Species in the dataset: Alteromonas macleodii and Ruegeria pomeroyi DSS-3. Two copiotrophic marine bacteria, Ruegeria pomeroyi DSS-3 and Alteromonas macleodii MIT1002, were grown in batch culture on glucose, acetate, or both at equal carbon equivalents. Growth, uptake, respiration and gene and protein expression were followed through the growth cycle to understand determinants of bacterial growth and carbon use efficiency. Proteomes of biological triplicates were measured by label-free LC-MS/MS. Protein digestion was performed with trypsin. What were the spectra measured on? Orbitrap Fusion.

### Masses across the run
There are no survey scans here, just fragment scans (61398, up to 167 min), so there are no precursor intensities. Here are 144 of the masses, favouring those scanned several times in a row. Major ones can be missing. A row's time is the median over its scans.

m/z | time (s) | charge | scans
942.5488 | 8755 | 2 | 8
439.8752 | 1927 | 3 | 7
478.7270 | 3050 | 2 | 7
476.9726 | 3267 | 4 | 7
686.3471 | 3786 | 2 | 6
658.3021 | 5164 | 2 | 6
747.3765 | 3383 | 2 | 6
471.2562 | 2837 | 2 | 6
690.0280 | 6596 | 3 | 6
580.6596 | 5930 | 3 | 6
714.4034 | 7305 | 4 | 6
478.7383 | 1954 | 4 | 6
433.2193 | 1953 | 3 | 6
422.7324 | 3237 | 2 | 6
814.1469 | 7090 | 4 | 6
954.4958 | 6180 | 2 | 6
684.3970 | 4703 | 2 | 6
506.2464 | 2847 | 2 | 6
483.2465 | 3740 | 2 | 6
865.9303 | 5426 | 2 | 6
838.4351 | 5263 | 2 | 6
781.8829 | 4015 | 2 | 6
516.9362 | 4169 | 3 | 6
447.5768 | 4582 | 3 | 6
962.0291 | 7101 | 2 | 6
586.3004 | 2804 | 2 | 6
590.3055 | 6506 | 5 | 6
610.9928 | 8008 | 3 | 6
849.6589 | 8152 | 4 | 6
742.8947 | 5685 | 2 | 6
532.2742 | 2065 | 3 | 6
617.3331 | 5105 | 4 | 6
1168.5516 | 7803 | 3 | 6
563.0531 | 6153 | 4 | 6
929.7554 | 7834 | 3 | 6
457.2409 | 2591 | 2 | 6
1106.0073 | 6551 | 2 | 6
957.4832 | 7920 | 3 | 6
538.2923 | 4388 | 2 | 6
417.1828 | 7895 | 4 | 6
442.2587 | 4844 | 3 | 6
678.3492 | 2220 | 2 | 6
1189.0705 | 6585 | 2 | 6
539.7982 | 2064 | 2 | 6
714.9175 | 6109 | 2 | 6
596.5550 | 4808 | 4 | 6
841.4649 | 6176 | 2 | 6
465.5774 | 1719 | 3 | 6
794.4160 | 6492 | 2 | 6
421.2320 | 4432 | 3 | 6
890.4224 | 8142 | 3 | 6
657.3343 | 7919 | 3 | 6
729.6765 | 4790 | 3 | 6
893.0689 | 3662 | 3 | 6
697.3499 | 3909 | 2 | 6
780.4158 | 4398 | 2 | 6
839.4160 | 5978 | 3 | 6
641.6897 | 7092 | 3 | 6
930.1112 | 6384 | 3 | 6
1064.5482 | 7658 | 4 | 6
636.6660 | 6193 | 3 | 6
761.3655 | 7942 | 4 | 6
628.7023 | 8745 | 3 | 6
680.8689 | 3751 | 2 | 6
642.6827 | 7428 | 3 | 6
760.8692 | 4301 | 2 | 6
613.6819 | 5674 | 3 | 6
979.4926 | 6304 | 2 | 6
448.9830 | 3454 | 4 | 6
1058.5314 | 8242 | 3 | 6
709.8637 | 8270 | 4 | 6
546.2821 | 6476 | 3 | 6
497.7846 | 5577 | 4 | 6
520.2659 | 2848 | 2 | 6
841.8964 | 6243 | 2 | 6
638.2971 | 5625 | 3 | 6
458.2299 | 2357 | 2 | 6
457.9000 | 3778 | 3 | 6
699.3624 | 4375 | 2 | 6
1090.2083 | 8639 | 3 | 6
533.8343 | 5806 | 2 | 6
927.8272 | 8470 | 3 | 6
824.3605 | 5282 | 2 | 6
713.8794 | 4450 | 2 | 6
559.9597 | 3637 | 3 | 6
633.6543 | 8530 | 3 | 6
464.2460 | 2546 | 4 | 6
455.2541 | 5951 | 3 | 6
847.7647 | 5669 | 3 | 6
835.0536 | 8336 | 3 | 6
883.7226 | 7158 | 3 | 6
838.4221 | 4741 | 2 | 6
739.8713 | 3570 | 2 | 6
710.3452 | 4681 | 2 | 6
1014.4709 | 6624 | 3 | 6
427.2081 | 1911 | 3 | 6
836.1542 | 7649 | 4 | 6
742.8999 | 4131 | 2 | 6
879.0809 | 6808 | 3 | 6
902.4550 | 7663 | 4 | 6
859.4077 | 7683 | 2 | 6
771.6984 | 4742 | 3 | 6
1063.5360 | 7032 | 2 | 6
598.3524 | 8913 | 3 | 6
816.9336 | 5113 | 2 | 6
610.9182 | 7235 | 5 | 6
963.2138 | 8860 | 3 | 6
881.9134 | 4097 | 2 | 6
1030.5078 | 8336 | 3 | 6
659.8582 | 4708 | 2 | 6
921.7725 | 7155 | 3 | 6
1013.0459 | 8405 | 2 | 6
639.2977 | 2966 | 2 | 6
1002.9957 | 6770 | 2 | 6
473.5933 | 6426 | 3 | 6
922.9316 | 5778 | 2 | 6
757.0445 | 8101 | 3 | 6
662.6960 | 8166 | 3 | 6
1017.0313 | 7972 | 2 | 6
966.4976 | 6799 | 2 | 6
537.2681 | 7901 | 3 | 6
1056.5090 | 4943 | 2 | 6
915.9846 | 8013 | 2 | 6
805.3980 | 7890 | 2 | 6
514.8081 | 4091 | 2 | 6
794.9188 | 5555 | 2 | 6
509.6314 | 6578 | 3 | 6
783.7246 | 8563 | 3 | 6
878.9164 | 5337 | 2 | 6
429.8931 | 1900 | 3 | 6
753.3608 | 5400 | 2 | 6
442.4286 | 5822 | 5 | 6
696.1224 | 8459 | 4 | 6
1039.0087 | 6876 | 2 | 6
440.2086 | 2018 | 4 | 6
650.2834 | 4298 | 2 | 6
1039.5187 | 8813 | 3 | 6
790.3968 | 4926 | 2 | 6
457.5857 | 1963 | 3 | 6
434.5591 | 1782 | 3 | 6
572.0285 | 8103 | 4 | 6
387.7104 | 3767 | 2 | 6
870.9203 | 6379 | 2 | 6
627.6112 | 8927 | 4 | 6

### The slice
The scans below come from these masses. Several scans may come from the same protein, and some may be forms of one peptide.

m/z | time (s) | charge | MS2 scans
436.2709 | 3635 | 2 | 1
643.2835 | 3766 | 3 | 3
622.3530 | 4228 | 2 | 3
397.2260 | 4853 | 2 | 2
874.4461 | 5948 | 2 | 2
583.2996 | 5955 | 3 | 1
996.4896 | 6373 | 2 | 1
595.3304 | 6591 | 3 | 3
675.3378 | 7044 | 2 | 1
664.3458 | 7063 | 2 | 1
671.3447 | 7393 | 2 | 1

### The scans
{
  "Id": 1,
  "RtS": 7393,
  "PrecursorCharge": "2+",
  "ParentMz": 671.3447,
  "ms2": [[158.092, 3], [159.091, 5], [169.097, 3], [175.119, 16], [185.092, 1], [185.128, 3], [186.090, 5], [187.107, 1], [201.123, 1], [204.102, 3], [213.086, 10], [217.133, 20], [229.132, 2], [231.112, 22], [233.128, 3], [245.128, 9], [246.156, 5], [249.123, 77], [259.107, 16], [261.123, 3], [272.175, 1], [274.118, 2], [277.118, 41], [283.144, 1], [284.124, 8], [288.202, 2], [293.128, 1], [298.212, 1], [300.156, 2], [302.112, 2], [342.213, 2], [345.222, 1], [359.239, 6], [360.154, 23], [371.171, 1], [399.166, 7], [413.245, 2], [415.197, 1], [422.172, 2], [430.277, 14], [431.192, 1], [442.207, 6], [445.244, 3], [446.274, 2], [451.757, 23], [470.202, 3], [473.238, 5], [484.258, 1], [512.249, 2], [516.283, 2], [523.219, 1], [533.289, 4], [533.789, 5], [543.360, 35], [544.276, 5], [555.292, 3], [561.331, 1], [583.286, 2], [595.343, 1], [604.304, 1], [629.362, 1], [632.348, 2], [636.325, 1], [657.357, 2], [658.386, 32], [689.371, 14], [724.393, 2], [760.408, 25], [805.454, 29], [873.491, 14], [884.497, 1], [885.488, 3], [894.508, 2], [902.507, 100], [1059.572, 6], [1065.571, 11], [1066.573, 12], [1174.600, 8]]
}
Peak annotations:
158.092	y1-NH3
175.119	y1
185.128	int. LA
217.133	int. PF-CO
229.132	y2-NH3
233.128	int. YP-CO
245.128	int. PF
246.156	y2
249.123	a2
259.107	b2-H2O
261.123	int. YP
277.118	b2
298.212	int. LAL
300.156	int. DLA
342.213	y3-NH3
359.239	y3
360.154	int. PFD
413.245	y4-NH3
422.172	b3-H2O
430.277	y4
451.757	y8 2+
473.238	int. PFDL
523.219	int. YPFD
533.289	y9 2+
533.789	y9 2+ 13C
543.360	y5
544.276	int. PFDLA
657.357	int. PFDLAL
658.386	y6
805.454	y7
884.497	y8-H2O
885.488	y8-NH3
902.507	y8
1065.571	y9
1066.573	y9 13C
Sequences that fit:
  EFYPFDLALAR (firm)
Protein: Carboxyvinyl-carboxyphosphonate phosphorylmutase (SPO1085, Q5LUG9)
Likely interfering peptide: APDWLAGWTGIR (2+, m/z 671.85): b2 169.097, b3 284.124, y2 288.202, y3 345.222, y4 446.274, b4 470.202, b5 583.286, y5 632.348, y6 689.371, y7 760.408, y8 873.491, y9 1059.572, y10 1174.600

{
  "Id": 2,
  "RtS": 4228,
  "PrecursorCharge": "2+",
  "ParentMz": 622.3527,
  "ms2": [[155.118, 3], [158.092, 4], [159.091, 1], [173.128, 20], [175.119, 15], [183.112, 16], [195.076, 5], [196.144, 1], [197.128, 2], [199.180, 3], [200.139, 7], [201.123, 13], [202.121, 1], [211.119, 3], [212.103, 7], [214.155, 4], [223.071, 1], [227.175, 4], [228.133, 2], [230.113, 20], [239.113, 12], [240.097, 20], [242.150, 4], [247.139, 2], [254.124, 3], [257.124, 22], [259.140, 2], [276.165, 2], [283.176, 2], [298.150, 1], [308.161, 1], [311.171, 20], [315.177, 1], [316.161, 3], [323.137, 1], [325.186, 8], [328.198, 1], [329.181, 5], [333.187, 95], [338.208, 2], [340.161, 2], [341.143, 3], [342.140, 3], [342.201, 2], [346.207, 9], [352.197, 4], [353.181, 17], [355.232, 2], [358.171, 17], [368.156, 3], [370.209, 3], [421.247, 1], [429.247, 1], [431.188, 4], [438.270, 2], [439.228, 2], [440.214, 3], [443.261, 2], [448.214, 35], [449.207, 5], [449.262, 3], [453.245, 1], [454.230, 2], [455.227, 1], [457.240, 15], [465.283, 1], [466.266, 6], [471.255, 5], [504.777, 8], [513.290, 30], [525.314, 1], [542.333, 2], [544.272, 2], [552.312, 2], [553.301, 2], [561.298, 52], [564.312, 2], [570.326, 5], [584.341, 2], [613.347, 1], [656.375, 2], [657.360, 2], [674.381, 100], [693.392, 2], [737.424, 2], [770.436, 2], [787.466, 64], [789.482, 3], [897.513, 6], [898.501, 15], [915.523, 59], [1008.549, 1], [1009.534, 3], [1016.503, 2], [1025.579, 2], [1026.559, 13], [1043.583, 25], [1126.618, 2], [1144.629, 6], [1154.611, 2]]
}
Peak annotations:
158.092	y1-NH3
173.128	a2
175.119	y1
183.112	b2-H2O
199.180	int. IL-CO
201.123	b2
212.103	int. TQ-H2O
214.155	int. QI-CO
227.175	int. IL
230.113	int. TQ
242.150	int. QI
257.124	int. QQ
259.140	y2-NH3
276.165	y2
311.171	b3-H2O
315.177	y3-H2O
316.161	y3-NH3
329.181	b3
333.187	y3
340.161	int. TQQ-H2O
342.201	int. LLD
355.232	int. QIL
358.171	int. TQQ
370.209	int. QQI
429.247	a4
431.188	y4-NH3
439.228	b4-H2O
440.214	b4-NH3
448.214	y4
449.262	y8-H2O 2+
457.240	b4
471.255	int. TQQI
513.290	y9-H2O 2+
544.272	y5-NH3
552.312	b5-H2O
553.301	b5-NH3
561.298	y5
570.326	b5
613.347	precursor-H2O 2+
656.375	y6-H2O
657.360	y6-NH3
674.381	y6
770.436	y7-NH3
787.466	y7
897.513	y8-H2O
898.501	y8-NH3
915.523	y8
1025.579	y9-H2O
1026.559	y9-NH3
1043.583	y9
1126.618	y10-H2O
1144.629	y10
Sequences that fit:
  VTQQILLDGTR (firm)
Protein: Carboxyvinyl-carboxyphosphonate phosphorylmutase (SPO1085, Q5LUG9)

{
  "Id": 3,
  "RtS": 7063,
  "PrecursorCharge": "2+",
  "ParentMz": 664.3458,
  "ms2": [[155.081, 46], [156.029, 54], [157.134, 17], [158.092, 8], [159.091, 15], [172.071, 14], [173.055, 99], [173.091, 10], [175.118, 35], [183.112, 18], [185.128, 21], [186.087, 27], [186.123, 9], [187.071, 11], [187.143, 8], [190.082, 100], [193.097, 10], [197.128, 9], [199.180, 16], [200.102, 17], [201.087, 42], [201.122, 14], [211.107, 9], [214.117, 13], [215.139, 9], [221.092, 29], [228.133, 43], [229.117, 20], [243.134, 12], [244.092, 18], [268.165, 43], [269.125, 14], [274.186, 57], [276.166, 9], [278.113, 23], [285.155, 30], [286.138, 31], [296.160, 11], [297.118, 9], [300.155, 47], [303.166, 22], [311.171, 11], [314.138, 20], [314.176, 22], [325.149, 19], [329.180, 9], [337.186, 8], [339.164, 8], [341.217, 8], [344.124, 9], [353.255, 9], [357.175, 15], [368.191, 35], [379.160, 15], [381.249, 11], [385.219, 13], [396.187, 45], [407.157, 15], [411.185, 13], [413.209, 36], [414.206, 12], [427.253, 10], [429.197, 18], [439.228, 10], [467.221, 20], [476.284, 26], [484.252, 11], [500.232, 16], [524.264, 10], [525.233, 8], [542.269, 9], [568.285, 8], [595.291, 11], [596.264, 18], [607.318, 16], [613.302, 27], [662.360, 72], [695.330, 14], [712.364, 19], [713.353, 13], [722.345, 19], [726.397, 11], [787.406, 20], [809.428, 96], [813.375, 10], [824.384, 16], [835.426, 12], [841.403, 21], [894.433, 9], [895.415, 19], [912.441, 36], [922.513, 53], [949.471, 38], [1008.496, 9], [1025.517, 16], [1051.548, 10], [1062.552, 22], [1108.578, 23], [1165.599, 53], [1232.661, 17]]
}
Peak annotations:
172.071	y2-H2O
173.055	y2-NH3
190.082	y2
200.102	b3
285.155	y3-H2O
286.138	y3-NH3
297.118	b4-NH3
300.155	int. VAE
303.166	y3
341.217	int. LLN
385.219	a5
396.187	b5-NH3
413.209	b5
427.253	int. EALL
429.197	int. AEVE
467.221	b6-NH3
484.252	b6
596.264	b7-NH3
695.330	b8-NH3
712.364	b8
824.384	b9-NH3
841.403	b9
894.433	b10-H2O
895.415	b10-NH3
912.441	b10
1008.496	b11-NH3
1025.517	b11
Sequences that fit:
  GAANVAEVEALLNG (firm)
Protein: Carboxyvinyl-carboxyphosphonate phosphorylmutase (SPO1085, Q5LUG9)

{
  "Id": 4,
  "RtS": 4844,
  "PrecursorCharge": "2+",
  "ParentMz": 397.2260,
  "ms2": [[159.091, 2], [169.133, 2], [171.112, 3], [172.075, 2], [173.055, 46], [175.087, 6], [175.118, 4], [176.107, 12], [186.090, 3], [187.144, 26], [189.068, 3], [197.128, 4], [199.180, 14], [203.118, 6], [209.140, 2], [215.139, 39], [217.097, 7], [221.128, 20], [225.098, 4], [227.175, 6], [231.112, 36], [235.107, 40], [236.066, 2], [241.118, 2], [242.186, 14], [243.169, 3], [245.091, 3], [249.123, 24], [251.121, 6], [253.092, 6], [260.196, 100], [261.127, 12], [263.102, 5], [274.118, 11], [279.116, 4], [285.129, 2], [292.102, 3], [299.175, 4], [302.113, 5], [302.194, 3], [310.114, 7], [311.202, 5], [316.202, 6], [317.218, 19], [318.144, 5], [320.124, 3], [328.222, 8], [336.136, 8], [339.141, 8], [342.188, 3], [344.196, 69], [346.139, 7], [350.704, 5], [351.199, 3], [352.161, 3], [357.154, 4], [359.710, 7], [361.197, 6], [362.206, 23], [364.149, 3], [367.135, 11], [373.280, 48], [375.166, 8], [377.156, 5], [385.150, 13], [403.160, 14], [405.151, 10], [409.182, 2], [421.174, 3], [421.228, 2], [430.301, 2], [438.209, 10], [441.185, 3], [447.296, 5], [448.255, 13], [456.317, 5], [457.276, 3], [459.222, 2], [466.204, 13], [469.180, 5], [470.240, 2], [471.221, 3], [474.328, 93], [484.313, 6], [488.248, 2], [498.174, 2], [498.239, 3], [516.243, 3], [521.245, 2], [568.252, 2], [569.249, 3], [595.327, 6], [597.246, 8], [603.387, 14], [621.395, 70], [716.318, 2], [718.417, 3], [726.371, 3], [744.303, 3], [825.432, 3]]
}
Peak annotations:
173.055	b2
242.186	y2-H2O
243.169	y2-NH3
260.196	y2
302.113	b3-H2O
302.194	y5-H2O 2+
311.202	y5 2+
320.124	b3
328.222	int. TLL
344.196	int. FTL-H2O
346.139	int. DFT-H2O
359.710	y6-H2O 2+
362.206	int. FTL
364.149	int. DFT
373.280	y3
403.160	b4-H2O
421.174	b4
456.317	y4-H2O
474.328	y4
516.243	b5-H2O
603.387	y5-H2O
621.395	y5
718.417	y6-H2O
Sequences that fit:
  GDFTLLK (firm)
Protein: Carboxyvinyl-carboxyphosphonate phosphorylmutase (SPO1085, Q5LUG9)
Likely interfering peptide: GGDHVMFMGIK (3+, m/z 397.86): y3 317.218, b4 367.135, y4 448.255, b5 466.204, y5 595.327, b6 597.246, y6 726.371, y7 825.432

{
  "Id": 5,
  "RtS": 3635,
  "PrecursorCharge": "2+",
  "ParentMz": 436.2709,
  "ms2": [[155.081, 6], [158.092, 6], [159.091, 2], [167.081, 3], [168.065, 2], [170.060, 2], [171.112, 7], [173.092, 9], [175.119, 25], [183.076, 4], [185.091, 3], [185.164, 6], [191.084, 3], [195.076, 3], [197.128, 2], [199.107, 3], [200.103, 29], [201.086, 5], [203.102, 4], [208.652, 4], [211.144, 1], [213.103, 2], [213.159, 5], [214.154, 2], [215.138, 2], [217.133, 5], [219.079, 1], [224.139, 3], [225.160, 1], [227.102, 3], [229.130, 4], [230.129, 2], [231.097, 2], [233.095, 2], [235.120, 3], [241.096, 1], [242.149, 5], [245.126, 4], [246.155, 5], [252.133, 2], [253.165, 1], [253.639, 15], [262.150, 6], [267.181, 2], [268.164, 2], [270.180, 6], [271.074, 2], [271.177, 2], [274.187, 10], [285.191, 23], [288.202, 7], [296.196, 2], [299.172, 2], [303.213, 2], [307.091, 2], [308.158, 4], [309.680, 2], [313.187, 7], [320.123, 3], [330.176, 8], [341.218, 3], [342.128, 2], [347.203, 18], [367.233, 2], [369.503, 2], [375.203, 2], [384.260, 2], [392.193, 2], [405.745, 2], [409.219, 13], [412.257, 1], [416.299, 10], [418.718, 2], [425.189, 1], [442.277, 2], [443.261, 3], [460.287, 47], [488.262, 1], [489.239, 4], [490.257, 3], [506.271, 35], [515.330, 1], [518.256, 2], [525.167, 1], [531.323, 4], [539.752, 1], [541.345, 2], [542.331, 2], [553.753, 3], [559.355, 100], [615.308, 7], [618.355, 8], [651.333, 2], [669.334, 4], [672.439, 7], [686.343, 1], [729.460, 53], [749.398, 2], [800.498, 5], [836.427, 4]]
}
Peak annotations:
155.081	int. TA-H2O
158.092	y1-NH3
171.112	int. GI
173.092	int. TA
175.119	y1
185.164	int. IV-CO
197.128	int. LT-H2O
200.103	b3
213.159	int. IV
215.138	int. LT
229.130	y2-NH3
242.149	int. AGI
246.155	y2
270.180	int. GIV
271.177	y5-H2O 2+
285.191	a4
313.187	b4
330.176	y3-NH3
341.218	int. AGIV
347.203	y3
384.260	a5
412.257	b5
442.277	y4-H2O
443.261	y4-NH3
460.287	y4
541.345	y5-H2O
542.331	y5-NH3
559.355	y5
672.439	y6
729.460	y7
800.498	y8
Sequences that fit:
  AAGIVLTAR (firm)
Protein: Carboxyvinyl-carboxyphosphonate phosphorylmutase (SPO1085, Q5LUG9)

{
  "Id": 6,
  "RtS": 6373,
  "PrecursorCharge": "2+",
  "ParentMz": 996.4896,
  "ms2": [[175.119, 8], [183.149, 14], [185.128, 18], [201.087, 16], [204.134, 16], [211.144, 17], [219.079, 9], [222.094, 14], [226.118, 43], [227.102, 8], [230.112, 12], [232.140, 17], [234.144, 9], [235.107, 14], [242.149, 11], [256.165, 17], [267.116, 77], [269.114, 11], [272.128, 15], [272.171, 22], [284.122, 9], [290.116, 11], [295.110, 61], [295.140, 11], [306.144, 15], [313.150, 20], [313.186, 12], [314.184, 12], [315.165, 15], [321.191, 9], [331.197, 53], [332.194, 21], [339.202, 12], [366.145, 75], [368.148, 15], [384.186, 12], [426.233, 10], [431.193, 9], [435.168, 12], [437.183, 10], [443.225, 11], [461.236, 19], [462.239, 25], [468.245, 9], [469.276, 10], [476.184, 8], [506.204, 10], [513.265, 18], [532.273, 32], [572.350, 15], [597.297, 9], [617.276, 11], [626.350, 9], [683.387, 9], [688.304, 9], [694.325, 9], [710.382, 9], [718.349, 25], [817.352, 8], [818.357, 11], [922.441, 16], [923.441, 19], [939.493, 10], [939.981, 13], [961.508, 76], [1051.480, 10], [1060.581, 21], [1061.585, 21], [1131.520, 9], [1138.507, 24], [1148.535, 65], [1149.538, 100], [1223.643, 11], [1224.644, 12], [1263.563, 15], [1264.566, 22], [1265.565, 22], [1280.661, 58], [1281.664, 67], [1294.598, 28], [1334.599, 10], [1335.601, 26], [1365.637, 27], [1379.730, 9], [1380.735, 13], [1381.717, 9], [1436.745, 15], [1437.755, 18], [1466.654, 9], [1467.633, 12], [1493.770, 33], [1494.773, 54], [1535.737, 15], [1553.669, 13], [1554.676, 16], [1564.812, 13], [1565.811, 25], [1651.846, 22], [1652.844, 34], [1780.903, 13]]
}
Peak annotations:
185.128	b2
234.144	y2
256.165	b3
313.186	y3-H2O
331.197	y3
462.239	y4
513.265	b6
626.350	b7
694.325	y6
1051.480	y9
1138.507	y10
1294.598	y12
1365.637	y13
1535.737	y15
Sequences that fit:
  LAAEAGLAGVSIEDTMMPSK isolated at M+1 (good)
Protein: Carboxyvinyl-carboxyphosphonate phosphorylmutase (SPO1085, Q5LUG9)

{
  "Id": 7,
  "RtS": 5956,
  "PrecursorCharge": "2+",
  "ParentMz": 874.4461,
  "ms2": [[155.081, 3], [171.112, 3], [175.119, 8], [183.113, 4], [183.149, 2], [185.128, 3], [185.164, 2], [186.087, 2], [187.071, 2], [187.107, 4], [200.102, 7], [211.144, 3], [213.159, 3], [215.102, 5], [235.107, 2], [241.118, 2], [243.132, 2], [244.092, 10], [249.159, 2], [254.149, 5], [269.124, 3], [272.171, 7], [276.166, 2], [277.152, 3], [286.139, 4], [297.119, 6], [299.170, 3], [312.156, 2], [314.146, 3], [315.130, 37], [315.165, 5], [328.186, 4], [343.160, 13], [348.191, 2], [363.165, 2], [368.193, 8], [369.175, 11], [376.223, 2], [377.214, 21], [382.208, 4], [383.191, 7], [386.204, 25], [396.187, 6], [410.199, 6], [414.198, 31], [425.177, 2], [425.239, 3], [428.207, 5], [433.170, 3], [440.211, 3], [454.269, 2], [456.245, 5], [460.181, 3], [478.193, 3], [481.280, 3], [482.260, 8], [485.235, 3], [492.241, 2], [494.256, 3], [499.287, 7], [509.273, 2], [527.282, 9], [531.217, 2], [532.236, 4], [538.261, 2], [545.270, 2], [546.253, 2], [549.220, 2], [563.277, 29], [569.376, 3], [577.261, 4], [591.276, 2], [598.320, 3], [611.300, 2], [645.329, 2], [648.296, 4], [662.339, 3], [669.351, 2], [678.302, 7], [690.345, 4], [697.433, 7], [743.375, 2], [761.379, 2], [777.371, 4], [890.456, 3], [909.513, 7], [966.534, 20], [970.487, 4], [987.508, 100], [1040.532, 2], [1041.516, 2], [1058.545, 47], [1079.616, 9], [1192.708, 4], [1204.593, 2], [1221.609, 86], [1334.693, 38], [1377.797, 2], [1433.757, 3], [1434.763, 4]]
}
Peak annotations:
175.119	y1
183.149	int. PL-CO
185.164	int. VI-CO
187.071	int. AD
187.107	int. DV-CO
200.102	b3
211.144	int. PL
213.159	int. VI
215.102	int. DV
235.107	int. YA
244.092	int. GAD
249.159	int. IY-CO
276.166	y2
277.152	int. IY
286.139	int. ADV
297.119	b4-H2O
315.130	b4
328.186	int. DVI
343.160	int. GADV
348.191	int. IYA
376.223	int. VIY
377.214	y3
386.204	a5
396.187	b5-H2O
414.198	b5
425.239	int. PLVD
492.241	y4
494.256	y9 2+
499.287	a6
509.273	b6-H2O
527.282	b6
545.270	y5-H2O
546.253	y5-NH3
563.277	y5
611.300	int. PLVDAD
678.302	y6
690.345	b7
743.375	b8-H2O
761.379	b8
777.371	y7
890.456	y8
970.487	y9-NH3
987.508	y9
1040.532	y10-H2O
1041.516	y10-NH3
1058.545	y10
1204.593	y11-NH3
1221.609	y11
1334.693	y12
1433.757	y13
1434.763	y13 13C
Sequences that fit:
  AGADVIYAPLVDADTTR (firm)
Protein: Carboxyvinyl-carboxyphosphonate phosphorylmutase (SPO1085, Q5LUG9)

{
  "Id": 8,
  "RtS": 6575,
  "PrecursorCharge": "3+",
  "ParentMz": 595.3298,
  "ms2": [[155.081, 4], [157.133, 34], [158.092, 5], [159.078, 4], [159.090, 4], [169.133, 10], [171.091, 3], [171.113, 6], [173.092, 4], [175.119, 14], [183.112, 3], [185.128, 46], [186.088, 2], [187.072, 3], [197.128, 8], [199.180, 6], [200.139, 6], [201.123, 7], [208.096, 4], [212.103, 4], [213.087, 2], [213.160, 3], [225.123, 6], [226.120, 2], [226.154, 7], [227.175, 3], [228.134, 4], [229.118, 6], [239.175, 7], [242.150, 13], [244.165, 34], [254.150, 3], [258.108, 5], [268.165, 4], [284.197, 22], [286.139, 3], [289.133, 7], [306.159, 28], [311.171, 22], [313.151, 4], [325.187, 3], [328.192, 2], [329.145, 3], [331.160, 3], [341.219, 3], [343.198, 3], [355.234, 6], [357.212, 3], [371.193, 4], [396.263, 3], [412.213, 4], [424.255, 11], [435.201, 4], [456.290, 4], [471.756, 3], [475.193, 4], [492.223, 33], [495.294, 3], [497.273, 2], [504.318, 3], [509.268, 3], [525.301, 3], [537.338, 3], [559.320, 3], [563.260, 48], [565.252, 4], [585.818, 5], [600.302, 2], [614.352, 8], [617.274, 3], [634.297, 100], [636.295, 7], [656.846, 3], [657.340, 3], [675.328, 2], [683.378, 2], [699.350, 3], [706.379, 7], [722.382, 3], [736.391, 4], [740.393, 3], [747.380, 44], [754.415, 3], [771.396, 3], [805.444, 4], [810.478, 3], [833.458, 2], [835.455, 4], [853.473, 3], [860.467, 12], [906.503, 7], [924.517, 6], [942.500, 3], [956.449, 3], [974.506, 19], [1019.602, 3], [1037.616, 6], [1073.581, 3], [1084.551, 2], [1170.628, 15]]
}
Peak annotations:
155.081	int. AT-H2O
157.133	a2
158.092	y1-NH3
169.133	int. PV-CO
171.113	int. VA
173.092	int. AT
175.119	y1
185.128	b2
187.072	int. GE
197.128	int. PV
199.180	int. LL-CO
200.139	int. NL-CO
213.160	int. LV
227.175	int. LL
228.134	int. NL
258.108	int. AGE
284.197	b3
289.133	y2-NH3
306.159	y2
311.171	int. PVN
329.145	int. AAGE
331.160	int. ATGT
341.219	int. NLL
355.234	b4
424.255	int. PVNL
435.201	y3
475.193	y4-NH3
492.223	y4
495.294	b6-H2O
537.338	int. PVNLL
563.260	y5
585.818	y11 2+
614.352	b7
617.274	y6-NH3
634.297	y6
747.380	y7
810.478	b9
860.467	y8
906.503	b10-H2O
924.517	b10
974.506	y9
1073.581	y10
1170.628	y11
Sequences that fit:
  ALVATGTPVNLLAAGEMR (firm)
Protein: Carboxyvinyl-carboxyphosphonate phosphorylmutase (SPO1085, Q5LUG9)
Likely interfering peptide: LQEVLDAAHVSDFLPK (3+, m/z 594.65): b2 242.150, y2 244.165, b3 371.193, y4 504.318, y6 706.379, y7 805.444, y8 942.500

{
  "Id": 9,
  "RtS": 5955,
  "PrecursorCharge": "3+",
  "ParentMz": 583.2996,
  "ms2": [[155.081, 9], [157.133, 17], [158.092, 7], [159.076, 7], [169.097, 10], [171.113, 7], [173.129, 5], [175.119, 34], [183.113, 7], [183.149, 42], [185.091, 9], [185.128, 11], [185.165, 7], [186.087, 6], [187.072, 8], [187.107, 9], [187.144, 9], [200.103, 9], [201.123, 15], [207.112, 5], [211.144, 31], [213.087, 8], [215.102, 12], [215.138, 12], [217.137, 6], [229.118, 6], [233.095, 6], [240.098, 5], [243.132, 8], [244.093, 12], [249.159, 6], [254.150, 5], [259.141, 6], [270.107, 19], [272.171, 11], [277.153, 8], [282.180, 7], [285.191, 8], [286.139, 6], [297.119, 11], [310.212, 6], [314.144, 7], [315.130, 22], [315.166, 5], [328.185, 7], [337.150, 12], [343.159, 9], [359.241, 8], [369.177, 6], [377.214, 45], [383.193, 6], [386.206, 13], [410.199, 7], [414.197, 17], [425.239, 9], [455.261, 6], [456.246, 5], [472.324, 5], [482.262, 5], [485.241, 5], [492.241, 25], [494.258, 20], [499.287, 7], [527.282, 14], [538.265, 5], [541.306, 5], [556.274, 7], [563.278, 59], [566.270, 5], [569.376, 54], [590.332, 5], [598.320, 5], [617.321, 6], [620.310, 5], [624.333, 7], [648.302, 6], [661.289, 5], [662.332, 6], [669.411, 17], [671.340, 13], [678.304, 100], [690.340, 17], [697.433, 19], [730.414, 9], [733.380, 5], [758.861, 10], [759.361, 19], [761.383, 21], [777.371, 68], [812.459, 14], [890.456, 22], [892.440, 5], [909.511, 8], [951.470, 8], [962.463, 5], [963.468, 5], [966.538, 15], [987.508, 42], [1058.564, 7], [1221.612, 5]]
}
The same neutral mass as scan 7, at another charge and at about the same time. Recurring here: that scan's y4, y5, y6, y7, y8, y9, y9 2+ and y11.
Peak annotations:
158.092	y1-NH3
159.076	int. AD-CO
169.097	int. AP
175.119	y1
183.149	int. PL-CO
187.072	int. AD
187.107	int. DV-CO
200.103	b3
211.144	int. PL
215.102	int. DV
244.093	int. GAD
249.159	int. IY-CO
259.141	y2-NH3
277.153	int. IY
282.180	int. APL
286.139	int. ADV
297.119	b4-H2O
310.212	int. PLV
315.130	b4
328.185	int. DVI
343.159	int. GADV
377.214	y3
414.197	b5
425.239	int. PLVD
492.241	y4
494.258	y9 2+
499.287	a6
527.282	b6
563.278	y5
678.304	y6
690.340	b7
759.361	y7-H2O
761.383	b8
777.371	y7
890.456	y8
987.508	y9
1221.612	y11
Sequences that fit:
  AGADVIYAPLVDADTTR (firm)
Protein: Carboxyvinyl-carboxyphosphonate phosphorylmutase (SPO1085, Q5LUG9)

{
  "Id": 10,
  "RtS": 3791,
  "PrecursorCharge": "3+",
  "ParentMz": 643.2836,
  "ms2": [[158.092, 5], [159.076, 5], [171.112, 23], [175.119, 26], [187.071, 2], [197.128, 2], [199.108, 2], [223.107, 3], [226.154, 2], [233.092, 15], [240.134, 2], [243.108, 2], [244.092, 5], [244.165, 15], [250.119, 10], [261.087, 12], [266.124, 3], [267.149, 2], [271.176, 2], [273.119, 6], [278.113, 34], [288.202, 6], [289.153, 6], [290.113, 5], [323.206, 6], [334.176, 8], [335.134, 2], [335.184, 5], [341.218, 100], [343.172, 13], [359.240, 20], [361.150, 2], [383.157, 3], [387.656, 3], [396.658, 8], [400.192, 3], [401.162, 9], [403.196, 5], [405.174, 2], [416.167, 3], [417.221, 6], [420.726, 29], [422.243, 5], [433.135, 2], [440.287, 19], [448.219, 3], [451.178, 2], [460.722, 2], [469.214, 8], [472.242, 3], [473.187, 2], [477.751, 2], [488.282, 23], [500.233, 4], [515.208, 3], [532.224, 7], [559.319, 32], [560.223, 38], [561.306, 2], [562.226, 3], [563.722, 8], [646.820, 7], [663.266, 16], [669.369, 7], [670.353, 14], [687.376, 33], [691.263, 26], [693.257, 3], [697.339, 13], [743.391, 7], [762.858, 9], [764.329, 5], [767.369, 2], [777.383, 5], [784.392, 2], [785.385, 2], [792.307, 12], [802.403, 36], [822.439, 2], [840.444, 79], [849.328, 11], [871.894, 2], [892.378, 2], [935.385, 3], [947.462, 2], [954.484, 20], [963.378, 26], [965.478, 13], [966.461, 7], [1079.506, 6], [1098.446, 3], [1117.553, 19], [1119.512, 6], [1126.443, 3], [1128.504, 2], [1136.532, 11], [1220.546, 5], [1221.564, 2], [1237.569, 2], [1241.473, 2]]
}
Peak annotations:
158.092	y1-NH3
159.076	int. TG
175.119	y1
187.071	int. AD
244.092	int. DQ
250.119	int. NY-CO
271.176	y2-NH3
273.119	int. TGN
278.113	int. NY
288.202	y2
335.134	int. GNY
335.184	y6-H2O 2+
343.172	b3
359.240	y3
387.656	b7-H2O 2+
396.658	b7 2+
400.192	b4
416.167	b8-H2O 2+
473.187	b9-H2O 2+
488.282	y4
559.319	y5
560.223	b5
563.722	b10 2+
663.266	a6
669.369	y6-H2O
670.353	y6-NH3
687.376	y6
691.263	b6
784.392	y7-H2O
785.385	y7-NH3
792.307	b7
802.403	y7
849.328	b8
935.385	a9
947.462	y8-H2O
963.378	b9
1079.506	y9
1098.446	a10
1119.512	y10-NH3
1126.443	b10
1136.532	y10
1220.546	y11-NH3
1237.569	y11
1241.473	b11
Sequences that fit:
  RADGC[+57.0215]MTGNYDQAEALR (firm)
Protein: Carboxyvinyl-carboxyphosphonate phosphorylmutase (SPO1085, Q5LUG9)

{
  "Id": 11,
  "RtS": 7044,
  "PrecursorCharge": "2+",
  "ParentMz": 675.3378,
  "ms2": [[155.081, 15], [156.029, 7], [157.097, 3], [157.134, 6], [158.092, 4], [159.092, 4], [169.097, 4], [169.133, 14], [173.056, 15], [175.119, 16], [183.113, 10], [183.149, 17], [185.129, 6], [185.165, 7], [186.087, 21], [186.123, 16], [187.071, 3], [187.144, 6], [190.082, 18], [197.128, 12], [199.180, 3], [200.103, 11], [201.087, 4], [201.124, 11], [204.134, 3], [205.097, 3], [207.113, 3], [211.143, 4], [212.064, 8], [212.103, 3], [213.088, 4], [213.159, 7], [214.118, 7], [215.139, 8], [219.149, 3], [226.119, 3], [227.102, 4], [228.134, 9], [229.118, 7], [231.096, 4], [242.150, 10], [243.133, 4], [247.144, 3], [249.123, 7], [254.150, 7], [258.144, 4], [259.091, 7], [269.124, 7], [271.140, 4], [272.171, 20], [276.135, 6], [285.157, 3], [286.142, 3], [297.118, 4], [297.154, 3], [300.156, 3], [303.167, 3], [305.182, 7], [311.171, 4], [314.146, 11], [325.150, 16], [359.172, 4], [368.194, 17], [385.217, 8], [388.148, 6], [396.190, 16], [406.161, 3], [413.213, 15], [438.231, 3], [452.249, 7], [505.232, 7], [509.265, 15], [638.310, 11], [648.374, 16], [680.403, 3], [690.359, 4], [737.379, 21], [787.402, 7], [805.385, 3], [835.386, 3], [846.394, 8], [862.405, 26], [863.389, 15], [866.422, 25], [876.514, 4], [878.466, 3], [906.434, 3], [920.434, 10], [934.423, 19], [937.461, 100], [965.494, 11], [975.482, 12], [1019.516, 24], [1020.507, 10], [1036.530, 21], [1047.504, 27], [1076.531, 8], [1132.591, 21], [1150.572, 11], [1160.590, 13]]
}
Compared with scan 3, this peptide measures about 21.98 Da heavier. The peaks in common include that scan's b3, b5, y2 and y3. Shifted by that mass: that scan's b9 to 863.389, b10 to 934.423, b11 to 1047.504.
Peak annotations:
173.056	y2-NH3
190.082	y2
200.103	b3
285.157	y3-H2O
286.142	y3-NH3
297.118	b4-NH3
300.156	int. VAE
303.167	y3
314.146	b4
385.217	a5
396.190	b5-NH3
413.213	b5
638.310	y6
737.379	y7
835.386	a9
863.389	b9
866.422	y8
906.434	a10
920.434	y9-NH3
934.423	b10
937.461	y9
1019.516	a11
1036.530	y10
1047.504	b11
1132.591	a12
1150.572	y11
1160.590	b12
Sequences that fit:
  GAANVAEVEALLNG plus a sodium ion in place of a proton (+21.982 Da), site not determined (good)
Protein: Carboxyvinyl-carboxyphosphonate phosphorylmutase (SPO1085, Q5LUG9)

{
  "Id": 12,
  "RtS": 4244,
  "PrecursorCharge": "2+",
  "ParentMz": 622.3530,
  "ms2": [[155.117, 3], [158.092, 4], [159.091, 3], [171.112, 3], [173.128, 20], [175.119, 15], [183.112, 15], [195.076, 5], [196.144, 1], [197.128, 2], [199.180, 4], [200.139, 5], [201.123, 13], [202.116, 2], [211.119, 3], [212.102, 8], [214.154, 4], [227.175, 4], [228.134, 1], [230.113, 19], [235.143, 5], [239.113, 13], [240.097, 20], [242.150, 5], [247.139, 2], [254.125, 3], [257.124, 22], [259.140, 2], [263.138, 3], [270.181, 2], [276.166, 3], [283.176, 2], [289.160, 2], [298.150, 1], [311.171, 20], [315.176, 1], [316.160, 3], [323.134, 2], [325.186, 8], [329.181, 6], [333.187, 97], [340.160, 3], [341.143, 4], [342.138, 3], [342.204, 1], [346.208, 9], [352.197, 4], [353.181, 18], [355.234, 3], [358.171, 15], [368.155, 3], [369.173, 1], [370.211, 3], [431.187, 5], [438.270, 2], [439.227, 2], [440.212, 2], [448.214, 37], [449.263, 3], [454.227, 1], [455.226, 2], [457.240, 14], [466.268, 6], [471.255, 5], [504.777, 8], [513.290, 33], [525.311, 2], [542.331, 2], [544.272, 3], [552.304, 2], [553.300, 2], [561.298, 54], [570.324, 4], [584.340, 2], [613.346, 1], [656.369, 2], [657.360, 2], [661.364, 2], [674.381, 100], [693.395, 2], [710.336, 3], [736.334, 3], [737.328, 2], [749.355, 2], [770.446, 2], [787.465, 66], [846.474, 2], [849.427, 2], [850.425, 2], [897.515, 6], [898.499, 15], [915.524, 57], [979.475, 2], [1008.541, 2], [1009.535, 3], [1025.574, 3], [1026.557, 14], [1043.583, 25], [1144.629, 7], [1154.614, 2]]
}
The same precursor as scan 2 and at about the same time. The peaks in common include that scan's y3, y4, y5, y6, y7, y8, y9 and y10.
Peak annotations:
158.092	y1-NH3
173.128	a2
175.119	y1
183.112	b2-H2O
199.180	int. IL-CO
201.123	b2
202.116	int. TQ-CO
212.102	int. TQ-H2O
214.154	int. QI-CO
227.175	int. IL
230.113	int. TQ
242.150	int. QI
257.124	int. QQ
259.140	y2-NH3
276.166	y2
311.171	b3-H2O
315.176	y3-H2O
316.160	y3-NH3
329.181	b3
333.187	y3
340.160	int. TQQ-H2O
342.204	int. LLD
355.234	int. QIL
358.171	int. TQQ
431.187	y4-NH3
439.227	b4-H2O
440.212	b4-NH3
448.214	y4
449.263	y8-H2O 2+
457.240	b4
471.255	int. TQQI
513.290	y9-H2O 2+
542.331	a5
544.272	y5-NH3
553.300	b5-NH3
561.298	y5
570.324	b5
613.346	precursor-H2O 2+
656.369	y6-H2O
657.360	y6-NH3
674.381	y6
770.446	y7-NH3
787.465	y7
897.515	y8-H2O
898.499	y8-NH3
915.524	y8
1025.574	y9-H2O
1026.557	y9-NH3
1043.583	y9
1144.629	y10
Sequences that fit:
  VTQQILLDGTR (firm)
Protein: Carboxyvinyl-carboxyphosphonate phosphorylmutase (SPO1085, Q5LUG9)

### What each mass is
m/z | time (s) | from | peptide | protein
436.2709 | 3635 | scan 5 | AAGIVLTAR | Carboxyvinyl-carboxyphosphonate phosphorylmutase (Q5LUG9)
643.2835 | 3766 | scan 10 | RADGC[+57.0215]MTGNYDQAEALR | Carboxyvinyl-carboxyphosphonate phosphorylmutase (Q5LUG9)
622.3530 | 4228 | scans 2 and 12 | VTQQILLDGTR | Carboxyvinyl-carboxyphosphonate phosphorylmutase (Q5LUG9)
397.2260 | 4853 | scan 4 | GDFTLLK | Carboxyvinyl-carboxyphosphonate phosphorylmutase (Q5LUG9)
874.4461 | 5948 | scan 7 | AGADVIYAPLVDADTTR | Carboxyvinyl-carboxyphosphonate phosphorylmutase (Q5LUG9)
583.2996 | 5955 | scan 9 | AGADVIYAPLVDADTTR | Carboxyvinyl-carboxyphosphonate phosphorylmutase (Q5LUG9)
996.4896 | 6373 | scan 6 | LAAEAGLAGVSIEDTMMPSK isolated at M+1 | Carboxyvinyl-carboxyphosphonate phosphorylmutase (Q5LUG9)
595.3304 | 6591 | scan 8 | ALVATGTPVNLLAAGEMR | Carboxyvinyl-carboxyphosphonate phosphorylmutase (Q5LUG9)
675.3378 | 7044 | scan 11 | GAANVAEVEALLNG + a sodium ion in place of a proton (+21.982 Da) (site open) | Carboxyvinyl-carboxyphosphonate phosphorylmutase (Q5LUG9)
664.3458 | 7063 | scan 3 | GAANVAEVEALLNG | Carboxyvinyl-carboxyphosphonate phosphorylmutase (Q5LUG9)
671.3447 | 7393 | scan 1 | EFYPFDLALAR | Carboxyvinyl-carboxyphosphonate phosphorylmutase (Q5LUG9)

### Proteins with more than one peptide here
- Scans 1, 2, 3, 4, 5, 6, 7, 8, 9, 10, 11 and 12: 9 peptides of Carboxyvinyl-carboxyphosphonate phosphorylmutase (SPO1085, Q5LUG9). These scans cover residues 102-132, 142-166, 174-208, 232-242 and 248-268 of its 268 residues.